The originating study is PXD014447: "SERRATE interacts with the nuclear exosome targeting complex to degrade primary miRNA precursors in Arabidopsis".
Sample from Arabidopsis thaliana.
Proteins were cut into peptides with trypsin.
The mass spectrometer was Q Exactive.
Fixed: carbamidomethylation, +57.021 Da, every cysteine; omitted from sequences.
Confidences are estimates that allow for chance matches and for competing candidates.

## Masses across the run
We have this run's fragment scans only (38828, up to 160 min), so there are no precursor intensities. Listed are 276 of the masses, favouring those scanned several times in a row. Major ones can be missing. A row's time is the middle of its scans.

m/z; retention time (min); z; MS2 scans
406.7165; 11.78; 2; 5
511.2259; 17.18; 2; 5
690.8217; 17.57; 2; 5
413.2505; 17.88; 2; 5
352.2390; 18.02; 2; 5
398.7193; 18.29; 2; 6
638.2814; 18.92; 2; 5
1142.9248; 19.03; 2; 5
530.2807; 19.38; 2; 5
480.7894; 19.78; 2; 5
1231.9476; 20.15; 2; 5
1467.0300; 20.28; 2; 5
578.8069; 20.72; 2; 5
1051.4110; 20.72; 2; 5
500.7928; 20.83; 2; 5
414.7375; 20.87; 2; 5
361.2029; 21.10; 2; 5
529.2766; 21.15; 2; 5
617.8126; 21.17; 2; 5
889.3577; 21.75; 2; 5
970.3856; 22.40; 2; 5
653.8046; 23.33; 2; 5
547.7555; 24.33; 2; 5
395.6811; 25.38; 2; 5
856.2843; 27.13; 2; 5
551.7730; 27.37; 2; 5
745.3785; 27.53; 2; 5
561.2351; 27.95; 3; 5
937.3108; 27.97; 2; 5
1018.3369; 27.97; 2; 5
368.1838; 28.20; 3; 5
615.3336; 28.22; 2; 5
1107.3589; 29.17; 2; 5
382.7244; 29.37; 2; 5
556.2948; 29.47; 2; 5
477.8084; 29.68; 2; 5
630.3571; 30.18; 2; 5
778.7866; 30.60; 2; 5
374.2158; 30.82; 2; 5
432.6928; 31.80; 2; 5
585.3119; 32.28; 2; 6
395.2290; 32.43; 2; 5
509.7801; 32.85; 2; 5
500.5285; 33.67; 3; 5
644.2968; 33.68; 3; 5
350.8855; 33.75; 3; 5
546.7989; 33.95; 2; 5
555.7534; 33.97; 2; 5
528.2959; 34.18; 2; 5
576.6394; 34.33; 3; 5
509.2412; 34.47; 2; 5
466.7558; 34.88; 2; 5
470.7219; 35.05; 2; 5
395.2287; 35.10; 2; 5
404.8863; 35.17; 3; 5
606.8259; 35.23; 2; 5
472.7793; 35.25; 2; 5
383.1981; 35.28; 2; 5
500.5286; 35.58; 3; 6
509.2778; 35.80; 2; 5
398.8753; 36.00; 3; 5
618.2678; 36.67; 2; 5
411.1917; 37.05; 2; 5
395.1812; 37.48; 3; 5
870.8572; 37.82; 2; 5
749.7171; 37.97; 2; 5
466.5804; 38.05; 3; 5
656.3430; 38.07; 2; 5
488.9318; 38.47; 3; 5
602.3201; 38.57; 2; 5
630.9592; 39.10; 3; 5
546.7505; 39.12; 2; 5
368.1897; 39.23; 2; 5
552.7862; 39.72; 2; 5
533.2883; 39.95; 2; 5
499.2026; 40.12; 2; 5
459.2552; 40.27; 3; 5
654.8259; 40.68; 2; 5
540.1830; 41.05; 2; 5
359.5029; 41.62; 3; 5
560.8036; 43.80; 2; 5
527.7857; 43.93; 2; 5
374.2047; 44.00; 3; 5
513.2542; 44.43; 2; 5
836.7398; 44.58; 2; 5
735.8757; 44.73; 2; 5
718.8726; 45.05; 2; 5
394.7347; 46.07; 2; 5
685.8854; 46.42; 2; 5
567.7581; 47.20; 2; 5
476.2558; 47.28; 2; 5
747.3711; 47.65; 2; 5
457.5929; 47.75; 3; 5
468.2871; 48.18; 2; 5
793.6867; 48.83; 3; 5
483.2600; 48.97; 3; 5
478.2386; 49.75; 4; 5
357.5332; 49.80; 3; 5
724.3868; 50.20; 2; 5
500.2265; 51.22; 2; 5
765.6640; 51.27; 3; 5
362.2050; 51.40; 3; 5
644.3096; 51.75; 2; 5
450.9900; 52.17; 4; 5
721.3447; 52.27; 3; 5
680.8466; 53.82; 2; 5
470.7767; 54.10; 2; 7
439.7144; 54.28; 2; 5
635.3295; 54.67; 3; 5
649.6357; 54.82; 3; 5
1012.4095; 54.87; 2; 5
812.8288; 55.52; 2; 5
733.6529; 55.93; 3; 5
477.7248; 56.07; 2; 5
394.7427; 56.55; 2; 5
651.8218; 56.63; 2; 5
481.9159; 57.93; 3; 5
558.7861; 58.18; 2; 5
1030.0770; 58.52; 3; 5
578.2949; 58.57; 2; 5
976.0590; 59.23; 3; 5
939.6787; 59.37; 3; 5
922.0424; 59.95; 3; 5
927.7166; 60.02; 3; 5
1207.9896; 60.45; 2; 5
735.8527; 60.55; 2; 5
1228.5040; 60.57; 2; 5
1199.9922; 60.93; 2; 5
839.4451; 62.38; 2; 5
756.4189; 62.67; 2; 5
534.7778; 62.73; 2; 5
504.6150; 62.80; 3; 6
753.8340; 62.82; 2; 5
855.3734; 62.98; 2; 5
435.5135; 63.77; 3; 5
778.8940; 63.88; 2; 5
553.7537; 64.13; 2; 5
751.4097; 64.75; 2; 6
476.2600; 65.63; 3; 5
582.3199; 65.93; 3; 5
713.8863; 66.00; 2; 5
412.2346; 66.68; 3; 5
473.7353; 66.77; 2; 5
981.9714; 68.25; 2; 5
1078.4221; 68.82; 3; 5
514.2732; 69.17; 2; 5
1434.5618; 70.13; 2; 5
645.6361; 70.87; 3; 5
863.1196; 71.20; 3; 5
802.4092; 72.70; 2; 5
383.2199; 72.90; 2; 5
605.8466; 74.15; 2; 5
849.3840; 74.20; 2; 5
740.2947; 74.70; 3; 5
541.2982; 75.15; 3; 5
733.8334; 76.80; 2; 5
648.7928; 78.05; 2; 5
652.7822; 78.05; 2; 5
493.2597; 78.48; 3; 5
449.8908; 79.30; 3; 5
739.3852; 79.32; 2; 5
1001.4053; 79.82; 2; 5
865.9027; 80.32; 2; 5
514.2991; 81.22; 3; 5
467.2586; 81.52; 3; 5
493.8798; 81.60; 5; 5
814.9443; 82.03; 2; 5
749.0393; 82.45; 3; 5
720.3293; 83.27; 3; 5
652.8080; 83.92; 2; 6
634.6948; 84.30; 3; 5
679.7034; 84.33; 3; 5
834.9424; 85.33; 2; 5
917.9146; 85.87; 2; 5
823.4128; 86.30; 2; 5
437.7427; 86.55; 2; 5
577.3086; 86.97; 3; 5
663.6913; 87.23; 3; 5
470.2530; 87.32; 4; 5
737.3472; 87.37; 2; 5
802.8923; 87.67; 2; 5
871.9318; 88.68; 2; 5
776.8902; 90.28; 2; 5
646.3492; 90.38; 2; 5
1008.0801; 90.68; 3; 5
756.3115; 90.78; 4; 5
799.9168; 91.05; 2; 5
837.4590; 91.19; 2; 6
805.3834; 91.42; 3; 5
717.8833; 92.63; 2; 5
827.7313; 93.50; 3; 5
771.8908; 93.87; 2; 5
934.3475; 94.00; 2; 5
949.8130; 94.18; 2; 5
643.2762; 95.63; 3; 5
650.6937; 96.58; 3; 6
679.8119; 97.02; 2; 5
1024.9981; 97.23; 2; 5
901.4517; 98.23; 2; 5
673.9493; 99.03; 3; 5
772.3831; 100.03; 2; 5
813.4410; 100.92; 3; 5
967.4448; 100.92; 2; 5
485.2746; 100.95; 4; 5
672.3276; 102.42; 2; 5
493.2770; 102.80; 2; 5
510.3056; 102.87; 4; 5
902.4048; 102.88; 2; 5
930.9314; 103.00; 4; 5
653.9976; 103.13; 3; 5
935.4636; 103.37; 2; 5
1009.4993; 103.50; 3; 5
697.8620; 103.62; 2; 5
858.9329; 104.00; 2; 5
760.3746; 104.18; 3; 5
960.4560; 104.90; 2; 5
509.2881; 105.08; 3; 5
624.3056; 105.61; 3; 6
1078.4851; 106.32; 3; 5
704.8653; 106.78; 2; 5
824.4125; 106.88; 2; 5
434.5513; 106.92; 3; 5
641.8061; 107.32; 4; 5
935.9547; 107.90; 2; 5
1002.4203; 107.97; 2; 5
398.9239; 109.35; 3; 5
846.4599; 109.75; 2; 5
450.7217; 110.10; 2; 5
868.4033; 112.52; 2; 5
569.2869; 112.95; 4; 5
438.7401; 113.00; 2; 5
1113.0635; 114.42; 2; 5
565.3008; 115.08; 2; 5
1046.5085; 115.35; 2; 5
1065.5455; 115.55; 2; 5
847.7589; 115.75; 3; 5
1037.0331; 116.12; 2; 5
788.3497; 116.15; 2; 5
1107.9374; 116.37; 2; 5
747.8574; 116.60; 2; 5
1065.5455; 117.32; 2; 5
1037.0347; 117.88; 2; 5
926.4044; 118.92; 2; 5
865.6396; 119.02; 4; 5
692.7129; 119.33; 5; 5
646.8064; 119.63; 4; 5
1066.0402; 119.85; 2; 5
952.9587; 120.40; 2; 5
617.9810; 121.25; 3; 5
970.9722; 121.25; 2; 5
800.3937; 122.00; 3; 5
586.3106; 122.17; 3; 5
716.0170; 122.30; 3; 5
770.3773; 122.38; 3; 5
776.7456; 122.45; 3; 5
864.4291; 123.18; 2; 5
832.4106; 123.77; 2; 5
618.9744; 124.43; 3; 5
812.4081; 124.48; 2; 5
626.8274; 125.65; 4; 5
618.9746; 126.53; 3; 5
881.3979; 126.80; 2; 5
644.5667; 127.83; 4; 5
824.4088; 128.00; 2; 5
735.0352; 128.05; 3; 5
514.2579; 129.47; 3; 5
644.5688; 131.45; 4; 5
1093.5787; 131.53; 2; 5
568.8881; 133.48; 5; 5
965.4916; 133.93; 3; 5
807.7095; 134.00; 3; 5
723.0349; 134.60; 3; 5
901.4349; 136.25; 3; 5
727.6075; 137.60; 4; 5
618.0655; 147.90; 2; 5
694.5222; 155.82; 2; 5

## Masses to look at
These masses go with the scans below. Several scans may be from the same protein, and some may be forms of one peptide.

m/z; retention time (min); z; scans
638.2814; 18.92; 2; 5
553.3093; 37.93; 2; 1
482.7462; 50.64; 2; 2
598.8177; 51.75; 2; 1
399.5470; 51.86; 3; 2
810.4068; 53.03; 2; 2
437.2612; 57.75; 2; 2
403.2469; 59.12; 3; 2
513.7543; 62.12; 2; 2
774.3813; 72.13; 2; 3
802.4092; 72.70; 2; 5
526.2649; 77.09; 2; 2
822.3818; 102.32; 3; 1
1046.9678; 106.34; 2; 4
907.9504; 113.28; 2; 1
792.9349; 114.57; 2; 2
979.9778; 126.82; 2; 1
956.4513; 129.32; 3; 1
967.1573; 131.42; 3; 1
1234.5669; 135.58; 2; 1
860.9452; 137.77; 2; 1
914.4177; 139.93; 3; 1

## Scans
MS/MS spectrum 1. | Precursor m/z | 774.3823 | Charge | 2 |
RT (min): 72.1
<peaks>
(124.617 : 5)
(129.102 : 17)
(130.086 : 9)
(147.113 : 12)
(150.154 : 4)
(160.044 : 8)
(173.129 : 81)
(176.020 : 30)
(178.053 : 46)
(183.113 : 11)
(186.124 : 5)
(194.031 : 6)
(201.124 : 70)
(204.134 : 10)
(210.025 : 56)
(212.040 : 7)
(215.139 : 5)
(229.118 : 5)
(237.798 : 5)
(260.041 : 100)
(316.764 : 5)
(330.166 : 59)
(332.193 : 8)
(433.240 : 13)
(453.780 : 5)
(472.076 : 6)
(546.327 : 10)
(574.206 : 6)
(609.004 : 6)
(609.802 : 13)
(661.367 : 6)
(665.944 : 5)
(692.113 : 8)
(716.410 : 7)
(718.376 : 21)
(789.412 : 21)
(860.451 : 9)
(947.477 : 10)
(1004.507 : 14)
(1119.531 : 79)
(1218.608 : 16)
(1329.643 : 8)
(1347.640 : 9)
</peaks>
Ion assignments:
129.102	y1-H2O
130.086	y1-NH3
147.113	y1
173.129	a2
183.113	b2-H2O
186.124	y2-H2O
201.124	b2
204.134	y2
215.139	internal LT
229.118	internal VE
330.166	b3
332.193	y3
433.240	y4
546.327	y5
609.802	y13²⁺
718.376	y7
789.412	y8
860.451	y9
947.477	y10
1004.507	y11
1119.531	y12
1218.608	y13
1329.643	y14-H2O
1347.640	y14
What it could be: {"TVEVN(deam)GSAAGDLTQGK": "very high"}

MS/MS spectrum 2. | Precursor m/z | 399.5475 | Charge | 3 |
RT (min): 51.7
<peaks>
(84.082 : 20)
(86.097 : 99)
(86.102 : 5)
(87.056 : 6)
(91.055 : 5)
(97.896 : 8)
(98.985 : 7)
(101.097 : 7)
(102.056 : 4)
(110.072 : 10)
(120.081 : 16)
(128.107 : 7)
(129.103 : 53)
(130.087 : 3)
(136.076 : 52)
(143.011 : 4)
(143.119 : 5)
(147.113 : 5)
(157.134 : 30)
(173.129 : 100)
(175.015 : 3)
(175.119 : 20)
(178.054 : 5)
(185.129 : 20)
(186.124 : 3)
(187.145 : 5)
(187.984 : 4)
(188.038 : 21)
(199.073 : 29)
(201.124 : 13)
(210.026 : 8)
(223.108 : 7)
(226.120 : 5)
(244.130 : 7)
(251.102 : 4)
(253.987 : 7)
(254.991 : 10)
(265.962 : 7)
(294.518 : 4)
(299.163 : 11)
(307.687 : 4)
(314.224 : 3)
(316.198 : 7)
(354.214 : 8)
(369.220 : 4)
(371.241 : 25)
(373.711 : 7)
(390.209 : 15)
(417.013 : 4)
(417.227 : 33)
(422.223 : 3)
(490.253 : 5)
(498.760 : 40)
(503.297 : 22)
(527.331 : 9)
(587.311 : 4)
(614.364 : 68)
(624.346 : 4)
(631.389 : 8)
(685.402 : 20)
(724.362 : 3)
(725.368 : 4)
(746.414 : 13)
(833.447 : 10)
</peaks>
Ion assignments:
84.082	K-NH3 immonium
86.097	L/I immonium
136.076	Y immonium
173.129	a2
175.119	y1
201.124	b2
223.108	internal YS-CO
244.130	internal DK
251.102	internal YS
307.687	y5-NH3²⁺
316.198	y5²⁺
373.711	y6²⁺
390.209	y3
417.227	y7²⁺
498.760	y8²⁺
503.297	y4
614.364	y5-NH3
631.389	y5
746.414	y6
833.447	y7
What it could be: {"SIYSDKLQSR": "very high"}

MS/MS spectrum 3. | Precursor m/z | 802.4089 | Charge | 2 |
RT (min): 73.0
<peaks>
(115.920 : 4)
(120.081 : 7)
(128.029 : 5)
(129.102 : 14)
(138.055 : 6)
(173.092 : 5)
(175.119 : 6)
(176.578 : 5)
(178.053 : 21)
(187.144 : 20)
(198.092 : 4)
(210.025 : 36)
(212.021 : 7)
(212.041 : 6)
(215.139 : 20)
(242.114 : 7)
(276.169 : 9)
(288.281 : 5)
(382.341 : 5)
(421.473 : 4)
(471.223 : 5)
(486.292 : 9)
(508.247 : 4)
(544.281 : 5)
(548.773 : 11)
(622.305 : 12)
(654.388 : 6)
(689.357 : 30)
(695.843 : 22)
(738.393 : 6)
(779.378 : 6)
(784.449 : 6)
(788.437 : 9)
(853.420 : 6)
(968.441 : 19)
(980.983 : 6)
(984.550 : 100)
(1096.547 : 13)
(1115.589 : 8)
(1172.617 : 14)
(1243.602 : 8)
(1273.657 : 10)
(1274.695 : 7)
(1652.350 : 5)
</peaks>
Ion assignments:
175.119	y1
242.114	b3-H2O
471.223	b6-H2O
689.357	y7
788.437	y8
984.550	y10
1115.589	y11
1172.617	y12
1273.657	y13
What it could be: {"ASTATGMPVVPATASSR": "high"}
Probable second peptide in the scan: TIFFKDDGNYKTR, 2+, precursor 802.91. Ions: b2 215.139, y2 276.169, y6 738.393, y7 853.420, y8 968.441, y9 1096.547, y10 1243.602

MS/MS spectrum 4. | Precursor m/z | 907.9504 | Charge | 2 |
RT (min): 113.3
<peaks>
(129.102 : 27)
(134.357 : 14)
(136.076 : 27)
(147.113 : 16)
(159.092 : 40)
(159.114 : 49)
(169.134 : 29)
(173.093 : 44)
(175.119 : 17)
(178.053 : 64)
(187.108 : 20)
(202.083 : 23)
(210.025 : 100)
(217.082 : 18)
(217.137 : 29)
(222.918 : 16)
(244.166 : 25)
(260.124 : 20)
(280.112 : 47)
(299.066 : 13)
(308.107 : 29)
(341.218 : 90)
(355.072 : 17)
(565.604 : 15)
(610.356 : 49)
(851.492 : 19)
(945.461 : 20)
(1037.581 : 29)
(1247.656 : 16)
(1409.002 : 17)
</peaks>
Ion assignments:
129.102	y1-H2O
147.113	y1
159.092	W immonium
244.166	y2
280.112	a2
308.107	b2
341.218	y3
610.356	y6
851.492	y8
1037.581	y9
What it could be: {"CFAGDQVWLQPATPPK": "high"}

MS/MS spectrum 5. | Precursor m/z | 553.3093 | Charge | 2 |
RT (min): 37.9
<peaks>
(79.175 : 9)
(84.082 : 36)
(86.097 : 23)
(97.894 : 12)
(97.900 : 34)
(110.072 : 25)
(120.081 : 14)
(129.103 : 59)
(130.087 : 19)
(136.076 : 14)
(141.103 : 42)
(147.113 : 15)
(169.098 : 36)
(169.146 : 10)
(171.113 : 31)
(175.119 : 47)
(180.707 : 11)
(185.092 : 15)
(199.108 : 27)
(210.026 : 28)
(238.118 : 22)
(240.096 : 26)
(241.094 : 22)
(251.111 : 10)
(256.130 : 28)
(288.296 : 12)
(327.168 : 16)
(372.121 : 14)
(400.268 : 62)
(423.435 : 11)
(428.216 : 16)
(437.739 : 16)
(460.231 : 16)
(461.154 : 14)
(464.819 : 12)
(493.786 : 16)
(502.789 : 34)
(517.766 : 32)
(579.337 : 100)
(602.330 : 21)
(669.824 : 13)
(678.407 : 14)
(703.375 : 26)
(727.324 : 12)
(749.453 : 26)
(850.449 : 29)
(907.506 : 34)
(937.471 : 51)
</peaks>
Ion assignments:
110.072	H immonium
171.113	a2
175.119	y1
199.108	b2
238.118	b3-H2O
256.130	b3
327.168	internal PGTA
428.216	b5
493.786	y10-H2O²⁺
502.789	y10²⁺
579.337	y5
678.407	y6
749.453	y7
907.506	y9
What it could be: {"TPGTAVPAHVR": "very high"}
Probable second peptide in the scan: APSFTSDPKR, 2+, precursor 553.29. Ions: b2 169.098, y3 400.268, y5 602.330, y6 703.375, y7 850.449, y8 937.471

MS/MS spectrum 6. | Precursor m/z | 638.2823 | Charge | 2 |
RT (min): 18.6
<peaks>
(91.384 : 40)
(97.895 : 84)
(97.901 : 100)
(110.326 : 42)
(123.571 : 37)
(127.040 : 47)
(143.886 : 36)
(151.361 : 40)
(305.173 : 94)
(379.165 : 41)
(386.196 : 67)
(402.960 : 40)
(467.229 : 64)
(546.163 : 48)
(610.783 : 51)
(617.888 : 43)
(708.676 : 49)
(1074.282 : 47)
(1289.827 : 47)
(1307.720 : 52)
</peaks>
Ion assignments: none
What it could be: unknown

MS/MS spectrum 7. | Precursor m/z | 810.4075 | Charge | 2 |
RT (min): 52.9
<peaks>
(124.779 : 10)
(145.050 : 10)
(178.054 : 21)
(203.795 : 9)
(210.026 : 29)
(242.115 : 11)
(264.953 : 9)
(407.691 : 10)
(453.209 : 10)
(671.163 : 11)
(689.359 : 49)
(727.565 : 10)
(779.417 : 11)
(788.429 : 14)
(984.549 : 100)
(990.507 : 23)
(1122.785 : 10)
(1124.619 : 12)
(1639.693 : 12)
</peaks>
Relative to scan 3, this peptide measures about 16.00 Da heavier. The peaks in common include that scan's y7, y8 and y10.
Ion assignments:
242.115	b3-H2O
689.359	y7
788.429	y8
984.549	y10
What it could be: {"ASTATGM(ox)PVVPATASSR": "low"}

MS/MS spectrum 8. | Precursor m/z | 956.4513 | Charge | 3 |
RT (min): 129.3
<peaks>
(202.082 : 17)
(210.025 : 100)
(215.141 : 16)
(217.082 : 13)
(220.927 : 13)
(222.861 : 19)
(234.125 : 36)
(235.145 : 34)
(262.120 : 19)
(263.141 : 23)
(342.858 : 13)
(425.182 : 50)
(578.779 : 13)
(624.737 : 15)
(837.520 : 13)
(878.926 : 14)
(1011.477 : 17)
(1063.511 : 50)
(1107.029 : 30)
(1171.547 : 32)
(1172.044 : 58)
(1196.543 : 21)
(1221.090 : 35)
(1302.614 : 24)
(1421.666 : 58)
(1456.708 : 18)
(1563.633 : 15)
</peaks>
Ion assignments:
234.125	a2
262.120	b2
425.182	b3
1063.511	y18²⁺
1107.029	y19²⁺
1171.547	y20²⁺
1172.044	y20²⁺+i
1221.090	y21²⁺
1302.614	y22²⁺
What it could be: {"NFYVESPTVQAMTEQDVAMYRTER picked at isotope +2": "low"}

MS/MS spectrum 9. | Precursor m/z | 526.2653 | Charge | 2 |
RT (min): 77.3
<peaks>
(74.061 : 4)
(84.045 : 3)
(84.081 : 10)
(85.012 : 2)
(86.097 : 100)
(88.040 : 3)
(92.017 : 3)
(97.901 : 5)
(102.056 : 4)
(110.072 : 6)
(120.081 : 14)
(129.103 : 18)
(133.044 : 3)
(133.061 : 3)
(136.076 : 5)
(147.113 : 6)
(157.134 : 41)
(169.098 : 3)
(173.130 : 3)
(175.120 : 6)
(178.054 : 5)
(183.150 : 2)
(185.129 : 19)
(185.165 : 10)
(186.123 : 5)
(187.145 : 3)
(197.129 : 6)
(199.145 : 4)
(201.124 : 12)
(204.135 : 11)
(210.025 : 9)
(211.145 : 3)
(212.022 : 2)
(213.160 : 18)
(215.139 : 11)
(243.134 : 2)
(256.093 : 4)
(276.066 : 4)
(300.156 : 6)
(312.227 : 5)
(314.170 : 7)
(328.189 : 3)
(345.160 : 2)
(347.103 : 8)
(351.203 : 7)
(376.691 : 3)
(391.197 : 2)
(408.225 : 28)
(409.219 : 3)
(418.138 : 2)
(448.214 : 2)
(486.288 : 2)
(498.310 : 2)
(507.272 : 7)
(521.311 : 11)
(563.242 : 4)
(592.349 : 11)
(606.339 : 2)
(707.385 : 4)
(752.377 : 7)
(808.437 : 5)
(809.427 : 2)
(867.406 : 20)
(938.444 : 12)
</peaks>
Ion assignments:
84.081	K-NH3 immonium
86.097	L/I immonium
88.040	D immonium
120.081	F immonium
129.103	y1-H2O
133.044	C(cam) immonium
147.113	y1
157.134	a2
185.129	b2
186.123	y2-H2O
204.135	y2
276.066	internal DC
300.156	b3
345.160	internal CAI
347.103	internal ADC
351.203	y3
376.691	y7²⁺
391.197	y4-NH3
408.225	y4
418.138	internal ADCA
521.311	y5
592.349	y6
752.377	y7
867.406	y8
938.444	y9
What it could be: {"LADCAIGFGK": "very high"}

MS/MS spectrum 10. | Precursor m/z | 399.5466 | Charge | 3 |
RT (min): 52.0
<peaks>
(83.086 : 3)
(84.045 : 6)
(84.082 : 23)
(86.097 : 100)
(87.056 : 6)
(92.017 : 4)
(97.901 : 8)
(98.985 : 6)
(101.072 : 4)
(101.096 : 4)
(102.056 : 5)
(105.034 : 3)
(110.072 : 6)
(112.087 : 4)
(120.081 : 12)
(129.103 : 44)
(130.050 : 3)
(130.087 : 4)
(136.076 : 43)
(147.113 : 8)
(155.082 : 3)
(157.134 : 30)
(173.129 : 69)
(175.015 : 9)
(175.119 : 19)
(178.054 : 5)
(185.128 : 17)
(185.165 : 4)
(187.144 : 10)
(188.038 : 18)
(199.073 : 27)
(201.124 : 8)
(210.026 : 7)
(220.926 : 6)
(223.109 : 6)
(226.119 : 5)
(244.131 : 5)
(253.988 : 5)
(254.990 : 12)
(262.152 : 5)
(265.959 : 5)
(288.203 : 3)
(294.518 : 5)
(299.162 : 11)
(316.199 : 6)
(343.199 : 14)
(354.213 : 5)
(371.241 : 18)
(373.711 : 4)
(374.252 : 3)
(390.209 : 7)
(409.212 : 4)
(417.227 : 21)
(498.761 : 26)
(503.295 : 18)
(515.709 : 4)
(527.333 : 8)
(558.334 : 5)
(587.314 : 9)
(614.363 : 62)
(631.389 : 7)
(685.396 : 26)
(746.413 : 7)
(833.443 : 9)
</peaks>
The same precursor as scan 2 and at about the same time. Recurring here: that scan's y4, y5, y5²⁺, y6, y6²⁺, y7, y7²⁺ and y8²⁺.
Ion assignments:
84.045	Q-NH3 immonium
84.082	K-NH3 immonium
86.097	L/I immonium
101.072	Q immonium
112.087	R-NH3 immonium
136.076	Y immonium
173.129	a2
175.119	y1
201.124	b2
244.131	internal DK
262.152	y2
316.199	y5²⁺
373.711	y6²⁺
390.209	y3
417.227	y7²⁺
498.761	y8²⁺
503.295	y4
614.363	y5-NH3
631.389	y5
746.413	y6
833.443	y7
What it could be: {"SIYSDKLQSR": "very high"}

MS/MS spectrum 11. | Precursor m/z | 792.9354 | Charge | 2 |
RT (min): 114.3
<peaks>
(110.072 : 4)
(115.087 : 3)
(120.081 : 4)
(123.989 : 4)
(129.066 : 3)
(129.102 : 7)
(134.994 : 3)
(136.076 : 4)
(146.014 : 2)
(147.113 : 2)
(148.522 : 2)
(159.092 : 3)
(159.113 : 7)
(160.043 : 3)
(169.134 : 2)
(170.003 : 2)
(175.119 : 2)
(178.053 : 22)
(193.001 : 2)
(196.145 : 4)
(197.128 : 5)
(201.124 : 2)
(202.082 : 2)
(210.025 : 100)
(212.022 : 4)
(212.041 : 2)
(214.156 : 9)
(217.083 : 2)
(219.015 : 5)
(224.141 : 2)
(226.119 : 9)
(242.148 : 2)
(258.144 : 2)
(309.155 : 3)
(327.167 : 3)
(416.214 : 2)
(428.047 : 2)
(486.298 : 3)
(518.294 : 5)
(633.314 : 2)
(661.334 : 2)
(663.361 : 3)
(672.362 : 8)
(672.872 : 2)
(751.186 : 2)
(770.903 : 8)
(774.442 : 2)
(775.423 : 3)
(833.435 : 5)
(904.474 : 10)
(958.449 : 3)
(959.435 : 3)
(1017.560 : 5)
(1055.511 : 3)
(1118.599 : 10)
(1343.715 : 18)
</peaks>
Ion assignments:
175.119	y1
214.156	a2
224.141	b2-H2O
242.148	b2
309.155	internal PQT-H2O
327.167	internal PQT
518.294	y4
633.314	y5
663.361	y12-H2O²⁺
672.362	y12²⁺
833.435	y7
904.474	y8
1017.560	y9
1118.599	y10
1343.715	y12
What it could be: {"QIPQTLASIDTLER": "very high"}

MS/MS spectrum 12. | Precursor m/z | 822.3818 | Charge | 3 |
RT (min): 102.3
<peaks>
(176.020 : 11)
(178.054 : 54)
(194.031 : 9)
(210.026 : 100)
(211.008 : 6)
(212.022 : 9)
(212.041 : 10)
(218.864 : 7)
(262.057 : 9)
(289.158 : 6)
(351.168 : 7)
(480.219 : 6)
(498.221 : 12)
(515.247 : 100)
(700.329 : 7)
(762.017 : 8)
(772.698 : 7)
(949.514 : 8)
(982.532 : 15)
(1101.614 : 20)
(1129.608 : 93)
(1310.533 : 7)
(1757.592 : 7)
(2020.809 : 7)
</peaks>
Ion assignments: none
What it could be: no peptide assigned

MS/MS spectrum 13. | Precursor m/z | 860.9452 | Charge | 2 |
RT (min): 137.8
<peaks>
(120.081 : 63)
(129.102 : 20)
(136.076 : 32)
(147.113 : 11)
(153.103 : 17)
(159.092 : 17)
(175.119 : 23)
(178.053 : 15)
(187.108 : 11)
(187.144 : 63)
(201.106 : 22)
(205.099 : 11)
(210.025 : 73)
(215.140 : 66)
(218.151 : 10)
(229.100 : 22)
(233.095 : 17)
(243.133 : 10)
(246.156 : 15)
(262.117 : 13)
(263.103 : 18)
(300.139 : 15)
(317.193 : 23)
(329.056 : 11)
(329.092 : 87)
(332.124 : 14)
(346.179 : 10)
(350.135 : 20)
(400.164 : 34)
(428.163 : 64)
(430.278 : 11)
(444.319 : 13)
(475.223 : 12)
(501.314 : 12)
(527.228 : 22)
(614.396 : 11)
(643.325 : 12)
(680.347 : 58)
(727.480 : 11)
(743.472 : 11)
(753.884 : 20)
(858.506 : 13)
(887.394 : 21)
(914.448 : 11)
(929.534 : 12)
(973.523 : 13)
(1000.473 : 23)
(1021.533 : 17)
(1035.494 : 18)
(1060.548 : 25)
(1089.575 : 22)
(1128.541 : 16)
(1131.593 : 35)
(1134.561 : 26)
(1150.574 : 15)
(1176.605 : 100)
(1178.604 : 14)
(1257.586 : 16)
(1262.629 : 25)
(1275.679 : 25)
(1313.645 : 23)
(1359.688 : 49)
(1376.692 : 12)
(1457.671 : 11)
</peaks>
Ion assignments:
120.081	F immonium
129.102	y1-H2O
147.113	y1
187.144	a2
215.140	b2
218.151	y2
300.139	internal PMA
444.319	y4
643.325	b6-H2O
680.347	y13²⁺
743.472	y7
753.884	y14²⁺
858.506	y8
973.523	y9
1060.548	y10
1131.593	y11
1262.629	y12
1359.688	y13
What it could be: {"TIFPMASDDALDLLAK": "very high"}
Probable second peptide in the scan: TMLEIVNQLDGFDAR, 2+, precursor 861.43. Ions: y1 175.119, b2 233.095, y2 246.156, b3 346.179, b4 475.223, y9 1035.494, y10 1134.561, y12 1376.692

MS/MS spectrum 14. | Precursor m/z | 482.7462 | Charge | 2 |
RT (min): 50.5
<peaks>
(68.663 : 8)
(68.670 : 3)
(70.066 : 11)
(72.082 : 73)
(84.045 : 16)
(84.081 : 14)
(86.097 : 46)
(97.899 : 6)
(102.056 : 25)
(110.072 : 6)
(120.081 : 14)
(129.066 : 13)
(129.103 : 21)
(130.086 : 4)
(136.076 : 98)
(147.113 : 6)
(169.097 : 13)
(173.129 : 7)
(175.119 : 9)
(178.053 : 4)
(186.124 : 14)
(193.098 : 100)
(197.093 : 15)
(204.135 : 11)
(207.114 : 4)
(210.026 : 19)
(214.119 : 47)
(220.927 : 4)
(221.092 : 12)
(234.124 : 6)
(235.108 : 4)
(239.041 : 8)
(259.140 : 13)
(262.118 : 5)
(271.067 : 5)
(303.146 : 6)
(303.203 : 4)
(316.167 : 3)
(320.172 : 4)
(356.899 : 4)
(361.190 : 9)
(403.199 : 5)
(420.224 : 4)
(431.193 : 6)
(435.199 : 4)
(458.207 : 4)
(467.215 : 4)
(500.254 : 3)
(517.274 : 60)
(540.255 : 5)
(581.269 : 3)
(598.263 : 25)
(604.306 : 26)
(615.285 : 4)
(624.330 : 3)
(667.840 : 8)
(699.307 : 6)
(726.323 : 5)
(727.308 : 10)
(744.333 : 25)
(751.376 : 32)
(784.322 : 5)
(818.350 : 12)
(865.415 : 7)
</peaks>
Ion assignments:
70.066	P immonium
72.082	V immonium
120.081	F immonium
175.119	y1
186.124	a2
197.093	b2-NH3
214.119	b2
259.140	y5²⁺
361.190	b3
403.199	y4-NH3
420.224	y4
431.193	b4-NH3
517.274	y5
604.306	y6
751.376	y7
865.415	y8
What it could be: {"VNFSPSSAR": "very high"}

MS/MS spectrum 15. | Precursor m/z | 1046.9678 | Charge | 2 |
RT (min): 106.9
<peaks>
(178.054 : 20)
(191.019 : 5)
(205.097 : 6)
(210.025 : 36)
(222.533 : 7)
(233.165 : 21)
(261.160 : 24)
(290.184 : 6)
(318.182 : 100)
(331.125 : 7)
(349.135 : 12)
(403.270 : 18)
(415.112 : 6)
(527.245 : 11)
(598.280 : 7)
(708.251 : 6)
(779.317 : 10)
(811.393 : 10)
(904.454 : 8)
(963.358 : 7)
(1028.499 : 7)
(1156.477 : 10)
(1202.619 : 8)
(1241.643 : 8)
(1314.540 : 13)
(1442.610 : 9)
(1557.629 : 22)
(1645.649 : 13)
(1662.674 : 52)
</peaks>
Ion assignments:
205.097	internal FG
233.165	a2
261.160	b2
290.184	a3
318.182	b3
331.125	y3-H2O
349.135	y3
527.245	internal PGDEK
598.280	internal PGDEKA
811.393	b8-H2O
1241.643	b12
1645.649	y16-NH3
1662.674	y16
What it could be: {"IFGLPGDEKANVDDDSAQDS": "high"}

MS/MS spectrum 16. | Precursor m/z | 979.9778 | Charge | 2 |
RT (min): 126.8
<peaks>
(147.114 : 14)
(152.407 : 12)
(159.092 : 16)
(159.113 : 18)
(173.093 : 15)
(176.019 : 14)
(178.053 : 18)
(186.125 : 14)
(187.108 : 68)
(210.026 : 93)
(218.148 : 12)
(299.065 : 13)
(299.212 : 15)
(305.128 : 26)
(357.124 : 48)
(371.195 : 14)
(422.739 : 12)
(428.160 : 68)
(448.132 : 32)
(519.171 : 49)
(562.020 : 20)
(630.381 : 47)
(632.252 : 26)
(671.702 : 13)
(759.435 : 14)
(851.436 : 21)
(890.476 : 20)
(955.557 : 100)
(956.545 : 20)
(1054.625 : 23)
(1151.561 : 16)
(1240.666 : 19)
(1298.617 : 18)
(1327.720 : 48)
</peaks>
Ion assignments:
147.114	y1
448.132	b3
519.171	b4
630.381	y6
632.252	b5
759.435	y7
955.557	y9
1054.625	y10
1240.666	y12
1327.720	y13
What it could be: {"(ac)-MNCAISGEVPVEPVVSTK": "very high"}

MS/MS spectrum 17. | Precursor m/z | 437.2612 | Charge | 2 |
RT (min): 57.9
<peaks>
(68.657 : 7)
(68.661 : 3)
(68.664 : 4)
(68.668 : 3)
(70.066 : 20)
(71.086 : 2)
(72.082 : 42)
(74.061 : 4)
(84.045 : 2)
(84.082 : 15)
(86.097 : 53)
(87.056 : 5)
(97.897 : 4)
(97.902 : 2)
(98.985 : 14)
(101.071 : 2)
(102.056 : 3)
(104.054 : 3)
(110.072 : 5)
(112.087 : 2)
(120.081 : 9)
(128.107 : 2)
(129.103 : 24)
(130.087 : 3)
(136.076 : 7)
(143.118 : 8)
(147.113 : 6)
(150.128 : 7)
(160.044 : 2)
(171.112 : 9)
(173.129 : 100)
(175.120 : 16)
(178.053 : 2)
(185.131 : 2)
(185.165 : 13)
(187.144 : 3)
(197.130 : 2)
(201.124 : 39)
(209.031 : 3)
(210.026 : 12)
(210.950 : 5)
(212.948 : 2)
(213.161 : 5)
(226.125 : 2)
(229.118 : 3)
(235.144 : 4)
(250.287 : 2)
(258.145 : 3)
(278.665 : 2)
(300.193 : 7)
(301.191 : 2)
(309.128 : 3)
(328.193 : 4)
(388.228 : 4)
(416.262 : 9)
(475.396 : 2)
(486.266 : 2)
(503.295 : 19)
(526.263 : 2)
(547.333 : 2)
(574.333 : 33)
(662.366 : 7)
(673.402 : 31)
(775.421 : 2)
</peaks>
Ion assignments:
72.082	V immonium
86.097	L/I immonium
112.087	R-NH3 immonium
143.118	internal VA-CO
171.112	internal VA
173.129	a2
175.120	y1
185.131	internal LA
185.165	internal IV-CO
201.124	b2
213.161	internal IV
258.145	internal VAS
278.665	y6-H2O²⁺
300.193	b3
416.262	y4
486.266	y5-NH3
503.295	y5
574.333	y6
673.402	y7
What it could be: {"SIVASGLAR": "moderate"}

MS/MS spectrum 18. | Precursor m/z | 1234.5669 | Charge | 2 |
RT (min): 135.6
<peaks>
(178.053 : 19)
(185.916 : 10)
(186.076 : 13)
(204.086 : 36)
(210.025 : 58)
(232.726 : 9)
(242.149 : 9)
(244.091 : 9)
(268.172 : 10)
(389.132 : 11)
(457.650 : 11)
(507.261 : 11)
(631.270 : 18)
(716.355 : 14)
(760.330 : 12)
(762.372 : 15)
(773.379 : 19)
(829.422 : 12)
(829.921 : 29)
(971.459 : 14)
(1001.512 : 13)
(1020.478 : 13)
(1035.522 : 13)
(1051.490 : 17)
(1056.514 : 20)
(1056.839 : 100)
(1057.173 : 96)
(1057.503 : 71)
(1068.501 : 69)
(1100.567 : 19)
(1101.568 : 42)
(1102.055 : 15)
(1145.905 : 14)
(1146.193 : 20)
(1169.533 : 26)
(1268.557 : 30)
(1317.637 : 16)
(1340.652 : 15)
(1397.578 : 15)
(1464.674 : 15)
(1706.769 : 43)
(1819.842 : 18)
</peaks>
Ion assignments:
389.132	b4
631.270	b6-H2O
762.372	b7
971.459	y11
1051.490	y12-NH3
1068.501	y12
1169.533	y13
1706.769	y18
1819.842	y19
What it could be: {"SEGDLFLN(deam)GAFFTPSGGGASSSYAK": "high"}

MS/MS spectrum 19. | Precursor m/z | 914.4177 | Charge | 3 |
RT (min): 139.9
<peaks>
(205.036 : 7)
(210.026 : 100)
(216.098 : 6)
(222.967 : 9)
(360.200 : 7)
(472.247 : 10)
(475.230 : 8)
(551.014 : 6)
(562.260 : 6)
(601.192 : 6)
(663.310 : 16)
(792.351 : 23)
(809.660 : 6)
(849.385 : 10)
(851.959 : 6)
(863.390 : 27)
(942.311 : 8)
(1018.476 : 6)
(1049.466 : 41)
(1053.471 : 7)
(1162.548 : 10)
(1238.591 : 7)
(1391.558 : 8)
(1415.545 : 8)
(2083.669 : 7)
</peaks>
Ion assignments:
360.200	y3
475.230	y4
562.260	y5
663.310	y6
792.351	y7
849.385	b7
863.390	y8
1049.466	y9
1162.548	y10
What it could be: {"AADELWYGEDQLSTIWAETSDNAR": "high"}

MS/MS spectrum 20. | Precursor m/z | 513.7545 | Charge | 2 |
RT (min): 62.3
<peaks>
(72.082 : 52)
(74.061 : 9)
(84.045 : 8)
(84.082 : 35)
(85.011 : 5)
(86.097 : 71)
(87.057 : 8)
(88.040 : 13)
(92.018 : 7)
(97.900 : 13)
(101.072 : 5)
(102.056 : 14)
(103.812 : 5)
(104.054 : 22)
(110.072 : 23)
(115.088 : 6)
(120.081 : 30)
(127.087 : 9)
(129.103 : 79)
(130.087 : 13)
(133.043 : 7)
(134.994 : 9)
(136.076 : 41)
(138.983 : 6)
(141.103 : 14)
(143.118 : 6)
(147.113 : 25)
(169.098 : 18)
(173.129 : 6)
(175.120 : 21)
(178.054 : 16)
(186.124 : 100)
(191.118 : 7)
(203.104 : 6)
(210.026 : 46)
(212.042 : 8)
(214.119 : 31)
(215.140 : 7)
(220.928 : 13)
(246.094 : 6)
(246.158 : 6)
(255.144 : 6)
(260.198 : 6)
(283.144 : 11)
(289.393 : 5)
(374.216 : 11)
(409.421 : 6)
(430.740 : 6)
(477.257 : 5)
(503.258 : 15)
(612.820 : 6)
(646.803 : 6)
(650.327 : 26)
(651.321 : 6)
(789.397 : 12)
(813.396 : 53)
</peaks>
Ion assignments:
72.082	V immonium
84.045	E-H2O immonium
87.057	a1
101.072	Q immonium
102.056	E immonium
120.081	F immonium
136.076	Y immonium
175.120	y1
186.124	a2
214.119	b2
246.158	y2
374.216	y3
503.258	y4
650.327	y5
813.396	y6
What it could be: {"NVYFEQAR": "very high"}

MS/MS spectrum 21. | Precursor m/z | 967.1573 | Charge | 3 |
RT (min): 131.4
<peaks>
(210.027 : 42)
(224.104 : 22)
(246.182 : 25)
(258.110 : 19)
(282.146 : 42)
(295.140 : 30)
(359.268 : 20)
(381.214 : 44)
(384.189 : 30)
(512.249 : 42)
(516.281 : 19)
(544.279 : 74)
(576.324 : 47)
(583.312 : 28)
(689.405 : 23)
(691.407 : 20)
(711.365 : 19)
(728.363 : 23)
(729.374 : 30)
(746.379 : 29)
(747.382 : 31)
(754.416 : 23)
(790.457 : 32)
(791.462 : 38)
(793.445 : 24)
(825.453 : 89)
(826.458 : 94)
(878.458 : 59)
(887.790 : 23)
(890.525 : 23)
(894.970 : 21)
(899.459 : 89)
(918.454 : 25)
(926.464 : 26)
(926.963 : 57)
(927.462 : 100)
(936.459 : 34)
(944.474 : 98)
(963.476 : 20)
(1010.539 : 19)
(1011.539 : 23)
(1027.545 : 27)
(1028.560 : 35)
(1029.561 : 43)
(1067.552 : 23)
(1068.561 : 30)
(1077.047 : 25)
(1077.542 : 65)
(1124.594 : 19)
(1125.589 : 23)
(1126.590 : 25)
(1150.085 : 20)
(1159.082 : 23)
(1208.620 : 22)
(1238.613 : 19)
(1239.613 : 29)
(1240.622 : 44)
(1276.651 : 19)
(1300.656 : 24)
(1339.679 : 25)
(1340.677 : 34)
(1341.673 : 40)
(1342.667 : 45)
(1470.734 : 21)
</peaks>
Ion assignments:
246.182	y2
282.146	b3-H2O
359.268	y3
381.214	internal PPSV
384.189	internal PGSAA
512.249	internal PGSAAQ
544.279	internal PPSVY
576.324	y5
583.312	b6
689.405	y6
728.363	b7-H2O
746.379	b7
790.457	y7
963.476	y19-H2O²⁺
1027.545	b10
1068.561	y21-H2O²⁺
1077.542	y21²⁺
1124.594	b11
1125.589	b11+i
1126.590	b11+2i
1150.085	y22-H2O²⁺
1159.082	y22²⁺
1208.620	y23²⁺
1300.656	y25²⁺
1339.679	b14
1340.677	y26-NH3²⁺
What it could be: {"TTPPSVYPLAPGSAAQTHSM(ox)VTLGCLVK": "very low", "TTPPSVYPLAP(ox)GSAAQTHSMVTLGCLVK": "very low"}

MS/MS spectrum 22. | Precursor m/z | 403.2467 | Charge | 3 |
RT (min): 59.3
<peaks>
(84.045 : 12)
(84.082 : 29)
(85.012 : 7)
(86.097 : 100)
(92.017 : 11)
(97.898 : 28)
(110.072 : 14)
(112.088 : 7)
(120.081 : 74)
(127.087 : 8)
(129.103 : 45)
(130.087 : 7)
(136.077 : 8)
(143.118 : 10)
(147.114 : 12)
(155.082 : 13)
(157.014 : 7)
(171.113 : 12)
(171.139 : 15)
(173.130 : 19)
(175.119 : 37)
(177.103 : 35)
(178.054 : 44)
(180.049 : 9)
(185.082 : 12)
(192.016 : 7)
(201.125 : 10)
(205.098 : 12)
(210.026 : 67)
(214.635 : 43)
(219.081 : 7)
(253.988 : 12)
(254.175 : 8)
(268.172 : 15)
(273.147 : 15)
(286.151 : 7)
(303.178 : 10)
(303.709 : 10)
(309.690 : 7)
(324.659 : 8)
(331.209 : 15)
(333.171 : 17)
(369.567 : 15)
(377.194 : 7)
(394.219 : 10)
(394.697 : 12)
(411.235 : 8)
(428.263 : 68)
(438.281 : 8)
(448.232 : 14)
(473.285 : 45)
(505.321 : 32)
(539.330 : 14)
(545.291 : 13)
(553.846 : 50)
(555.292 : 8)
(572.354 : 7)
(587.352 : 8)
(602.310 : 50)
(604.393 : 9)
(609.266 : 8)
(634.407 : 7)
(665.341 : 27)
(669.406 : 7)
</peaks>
Ion assignments:
84.045	Q-NH3 immonium
86.097	L/I immonium
112.088	R-NH3 immonium
171.113	a2
175.119	y1
286.151	y2-NH3
303.178	y2
309.690	b6-H2O²⁺
369.567	y10³⁺
438.281	internal PARL
473.285	y4
505.321	y9²⁺
539.330	b5
553.846	y10²⁺
572.354	y5
634.407	internal PARLPV
669.406	y6
What it could be: {"TPARLPVAVQR": "very high"}
Probable second peptide in the scan: KGHAVGDIPGVR, 3+, precursor 402.56. Ions: y3 331.209, b4 394.219, y4 428.263, b7 665.341

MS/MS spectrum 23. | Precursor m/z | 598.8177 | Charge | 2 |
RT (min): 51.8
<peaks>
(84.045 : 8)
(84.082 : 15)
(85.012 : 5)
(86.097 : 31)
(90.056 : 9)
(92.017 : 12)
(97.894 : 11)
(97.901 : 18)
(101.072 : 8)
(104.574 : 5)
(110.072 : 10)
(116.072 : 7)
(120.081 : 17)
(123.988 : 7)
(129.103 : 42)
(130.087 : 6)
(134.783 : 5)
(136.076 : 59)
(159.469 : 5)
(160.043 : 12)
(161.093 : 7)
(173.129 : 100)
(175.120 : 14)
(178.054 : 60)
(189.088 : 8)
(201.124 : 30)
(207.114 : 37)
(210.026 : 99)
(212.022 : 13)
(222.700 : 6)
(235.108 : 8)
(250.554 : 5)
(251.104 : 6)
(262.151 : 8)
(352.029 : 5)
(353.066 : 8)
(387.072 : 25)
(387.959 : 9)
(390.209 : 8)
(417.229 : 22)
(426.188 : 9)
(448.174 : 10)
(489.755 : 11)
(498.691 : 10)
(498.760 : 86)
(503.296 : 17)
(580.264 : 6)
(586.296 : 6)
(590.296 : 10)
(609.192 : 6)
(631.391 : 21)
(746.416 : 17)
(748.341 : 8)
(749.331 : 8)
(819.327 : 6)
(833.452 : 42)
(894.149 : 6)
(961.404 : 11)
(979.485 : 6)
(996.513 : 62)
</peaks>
The same neutral mass as scan 2, at another charge and at about the same time. Shared peaks include that scan's y1, y3, y4, y5, y6, y7, y7²⁺ and y8²⁺.
Ion assignments:
84.045	Q-NH3 immonium
84.082	K-NH3 immonium
86.097	L/I immonium
101.072	Q immonium
136.076	Y immonium
173.129	a2
175.120	y1
201.124	b2
251.104	internal YS
262.151	y2
390.209	y3
417.229	y7²⁺
489.755	y8-H2O²⁺
498.760	y8²⁺
503.296	y4
631.391	y5
746.416	y6
833.452	y7
979.485	y8-NH3
996.513	y8
What it could be: {"SIYSDKLQSR": "very high"}

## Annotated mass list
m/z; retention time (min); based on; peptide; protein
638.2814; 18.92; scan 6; no label; -
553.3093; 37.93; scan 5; TPGTAVPAHVR; MED14
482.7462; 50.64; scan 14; VNFSPSSAR; MED14
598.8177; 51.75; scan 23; SIYSDKLQSR; CID7
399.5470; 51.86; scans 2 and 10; SIYSDKLQSR; CID7
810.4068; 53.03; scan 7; ASTATGM(ox)PVVPATASSR (uncertain); MED14, if the peptide is right
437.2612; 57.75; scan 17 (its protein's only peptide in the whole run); SIVASGLAR (uncertain); METK4, if the peptide is right (rests on one peptide)
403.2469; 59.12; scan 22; TPARLPVAVQR; CID7
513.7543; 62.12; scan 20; NVYFEQAR; CID7
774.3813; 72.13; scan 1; TVEVN(deam)GSAAGDLTQGK; MED14
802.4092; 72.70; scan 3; ASTATGMPVVPATASSR; MED14
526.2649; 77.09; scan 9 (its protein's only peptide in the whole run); LADCAIGFGK; At1g67750 (or a close relative) (rests on one peptide)
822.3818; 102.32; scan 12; no label; -
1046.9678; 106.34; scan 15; IFGLPGDEKANVDDDSAQDS; PRP19B
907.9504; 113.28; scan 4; CFAGDQVWLQPATPPK; MED14
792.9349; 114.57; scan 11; QIPQTLASIDTLER; PRP19B
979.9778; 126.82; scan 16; (ac)-MNCAISGEVPVEPVVSTK; PRP19B
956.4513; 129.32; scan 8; NFYVESPTVQAMTEQDVAMYRTER picked at isotope +2 (uncertain); RH30, if the peptide is right
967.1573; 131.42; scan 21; TTPPSVYPLAPGSAAQTHSM(ox)VTLGCLVK (only a guess); -
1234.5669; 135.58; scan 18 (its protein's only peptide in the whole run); SEGDLFLN(deam)GAFFTPSGGGASSSYAK; At1g67750 (rests on one peptide)
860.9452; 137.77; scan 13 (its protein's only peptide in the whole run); TIFPMASDDALDLLAK; CDKD-2 (rests on one peptide)
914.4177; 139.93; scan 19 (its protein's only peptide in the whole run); AADELWYGEDQLSTIWAETSDNAR; FTSHI2 (rests on one peptide)

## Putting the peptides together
- Scans 1, 3, 4, 5 and 14: 5 peptides of Mediator of RNA polymerase II transcription subunit 14 (MED14, Q9SR02). These scans cover residues 1131-1147, 1244-1259, 1314-1322, 1347-1357 and 1652-1667 of its 1703 residues. Scan 7 may belong here too.
- Scans 2, 10, 20, 22 and 23: 3 peptides of Polyadenylate-binding protein-interacting protein 7 (CID7, O64843). These scans cover residues 379-388, 423-430 and 534-544 of its 567 residues.
- Scans 9 and 18: 2 peptides of Probable pectate lyase 5 (At1g67750, Q9FXD8). These scans cover residues 79-88 and 354-378 of its 408 residues. 1 of the peptides could also come from a close relative.
- Scans 11, 15 and 16: 3 peptides of Pre-mRNA-processing factor 19 homolog 2 (PRP19B, O22785). These scans cover residues 1-18, 195-208 and 506-525 of its 525 residues.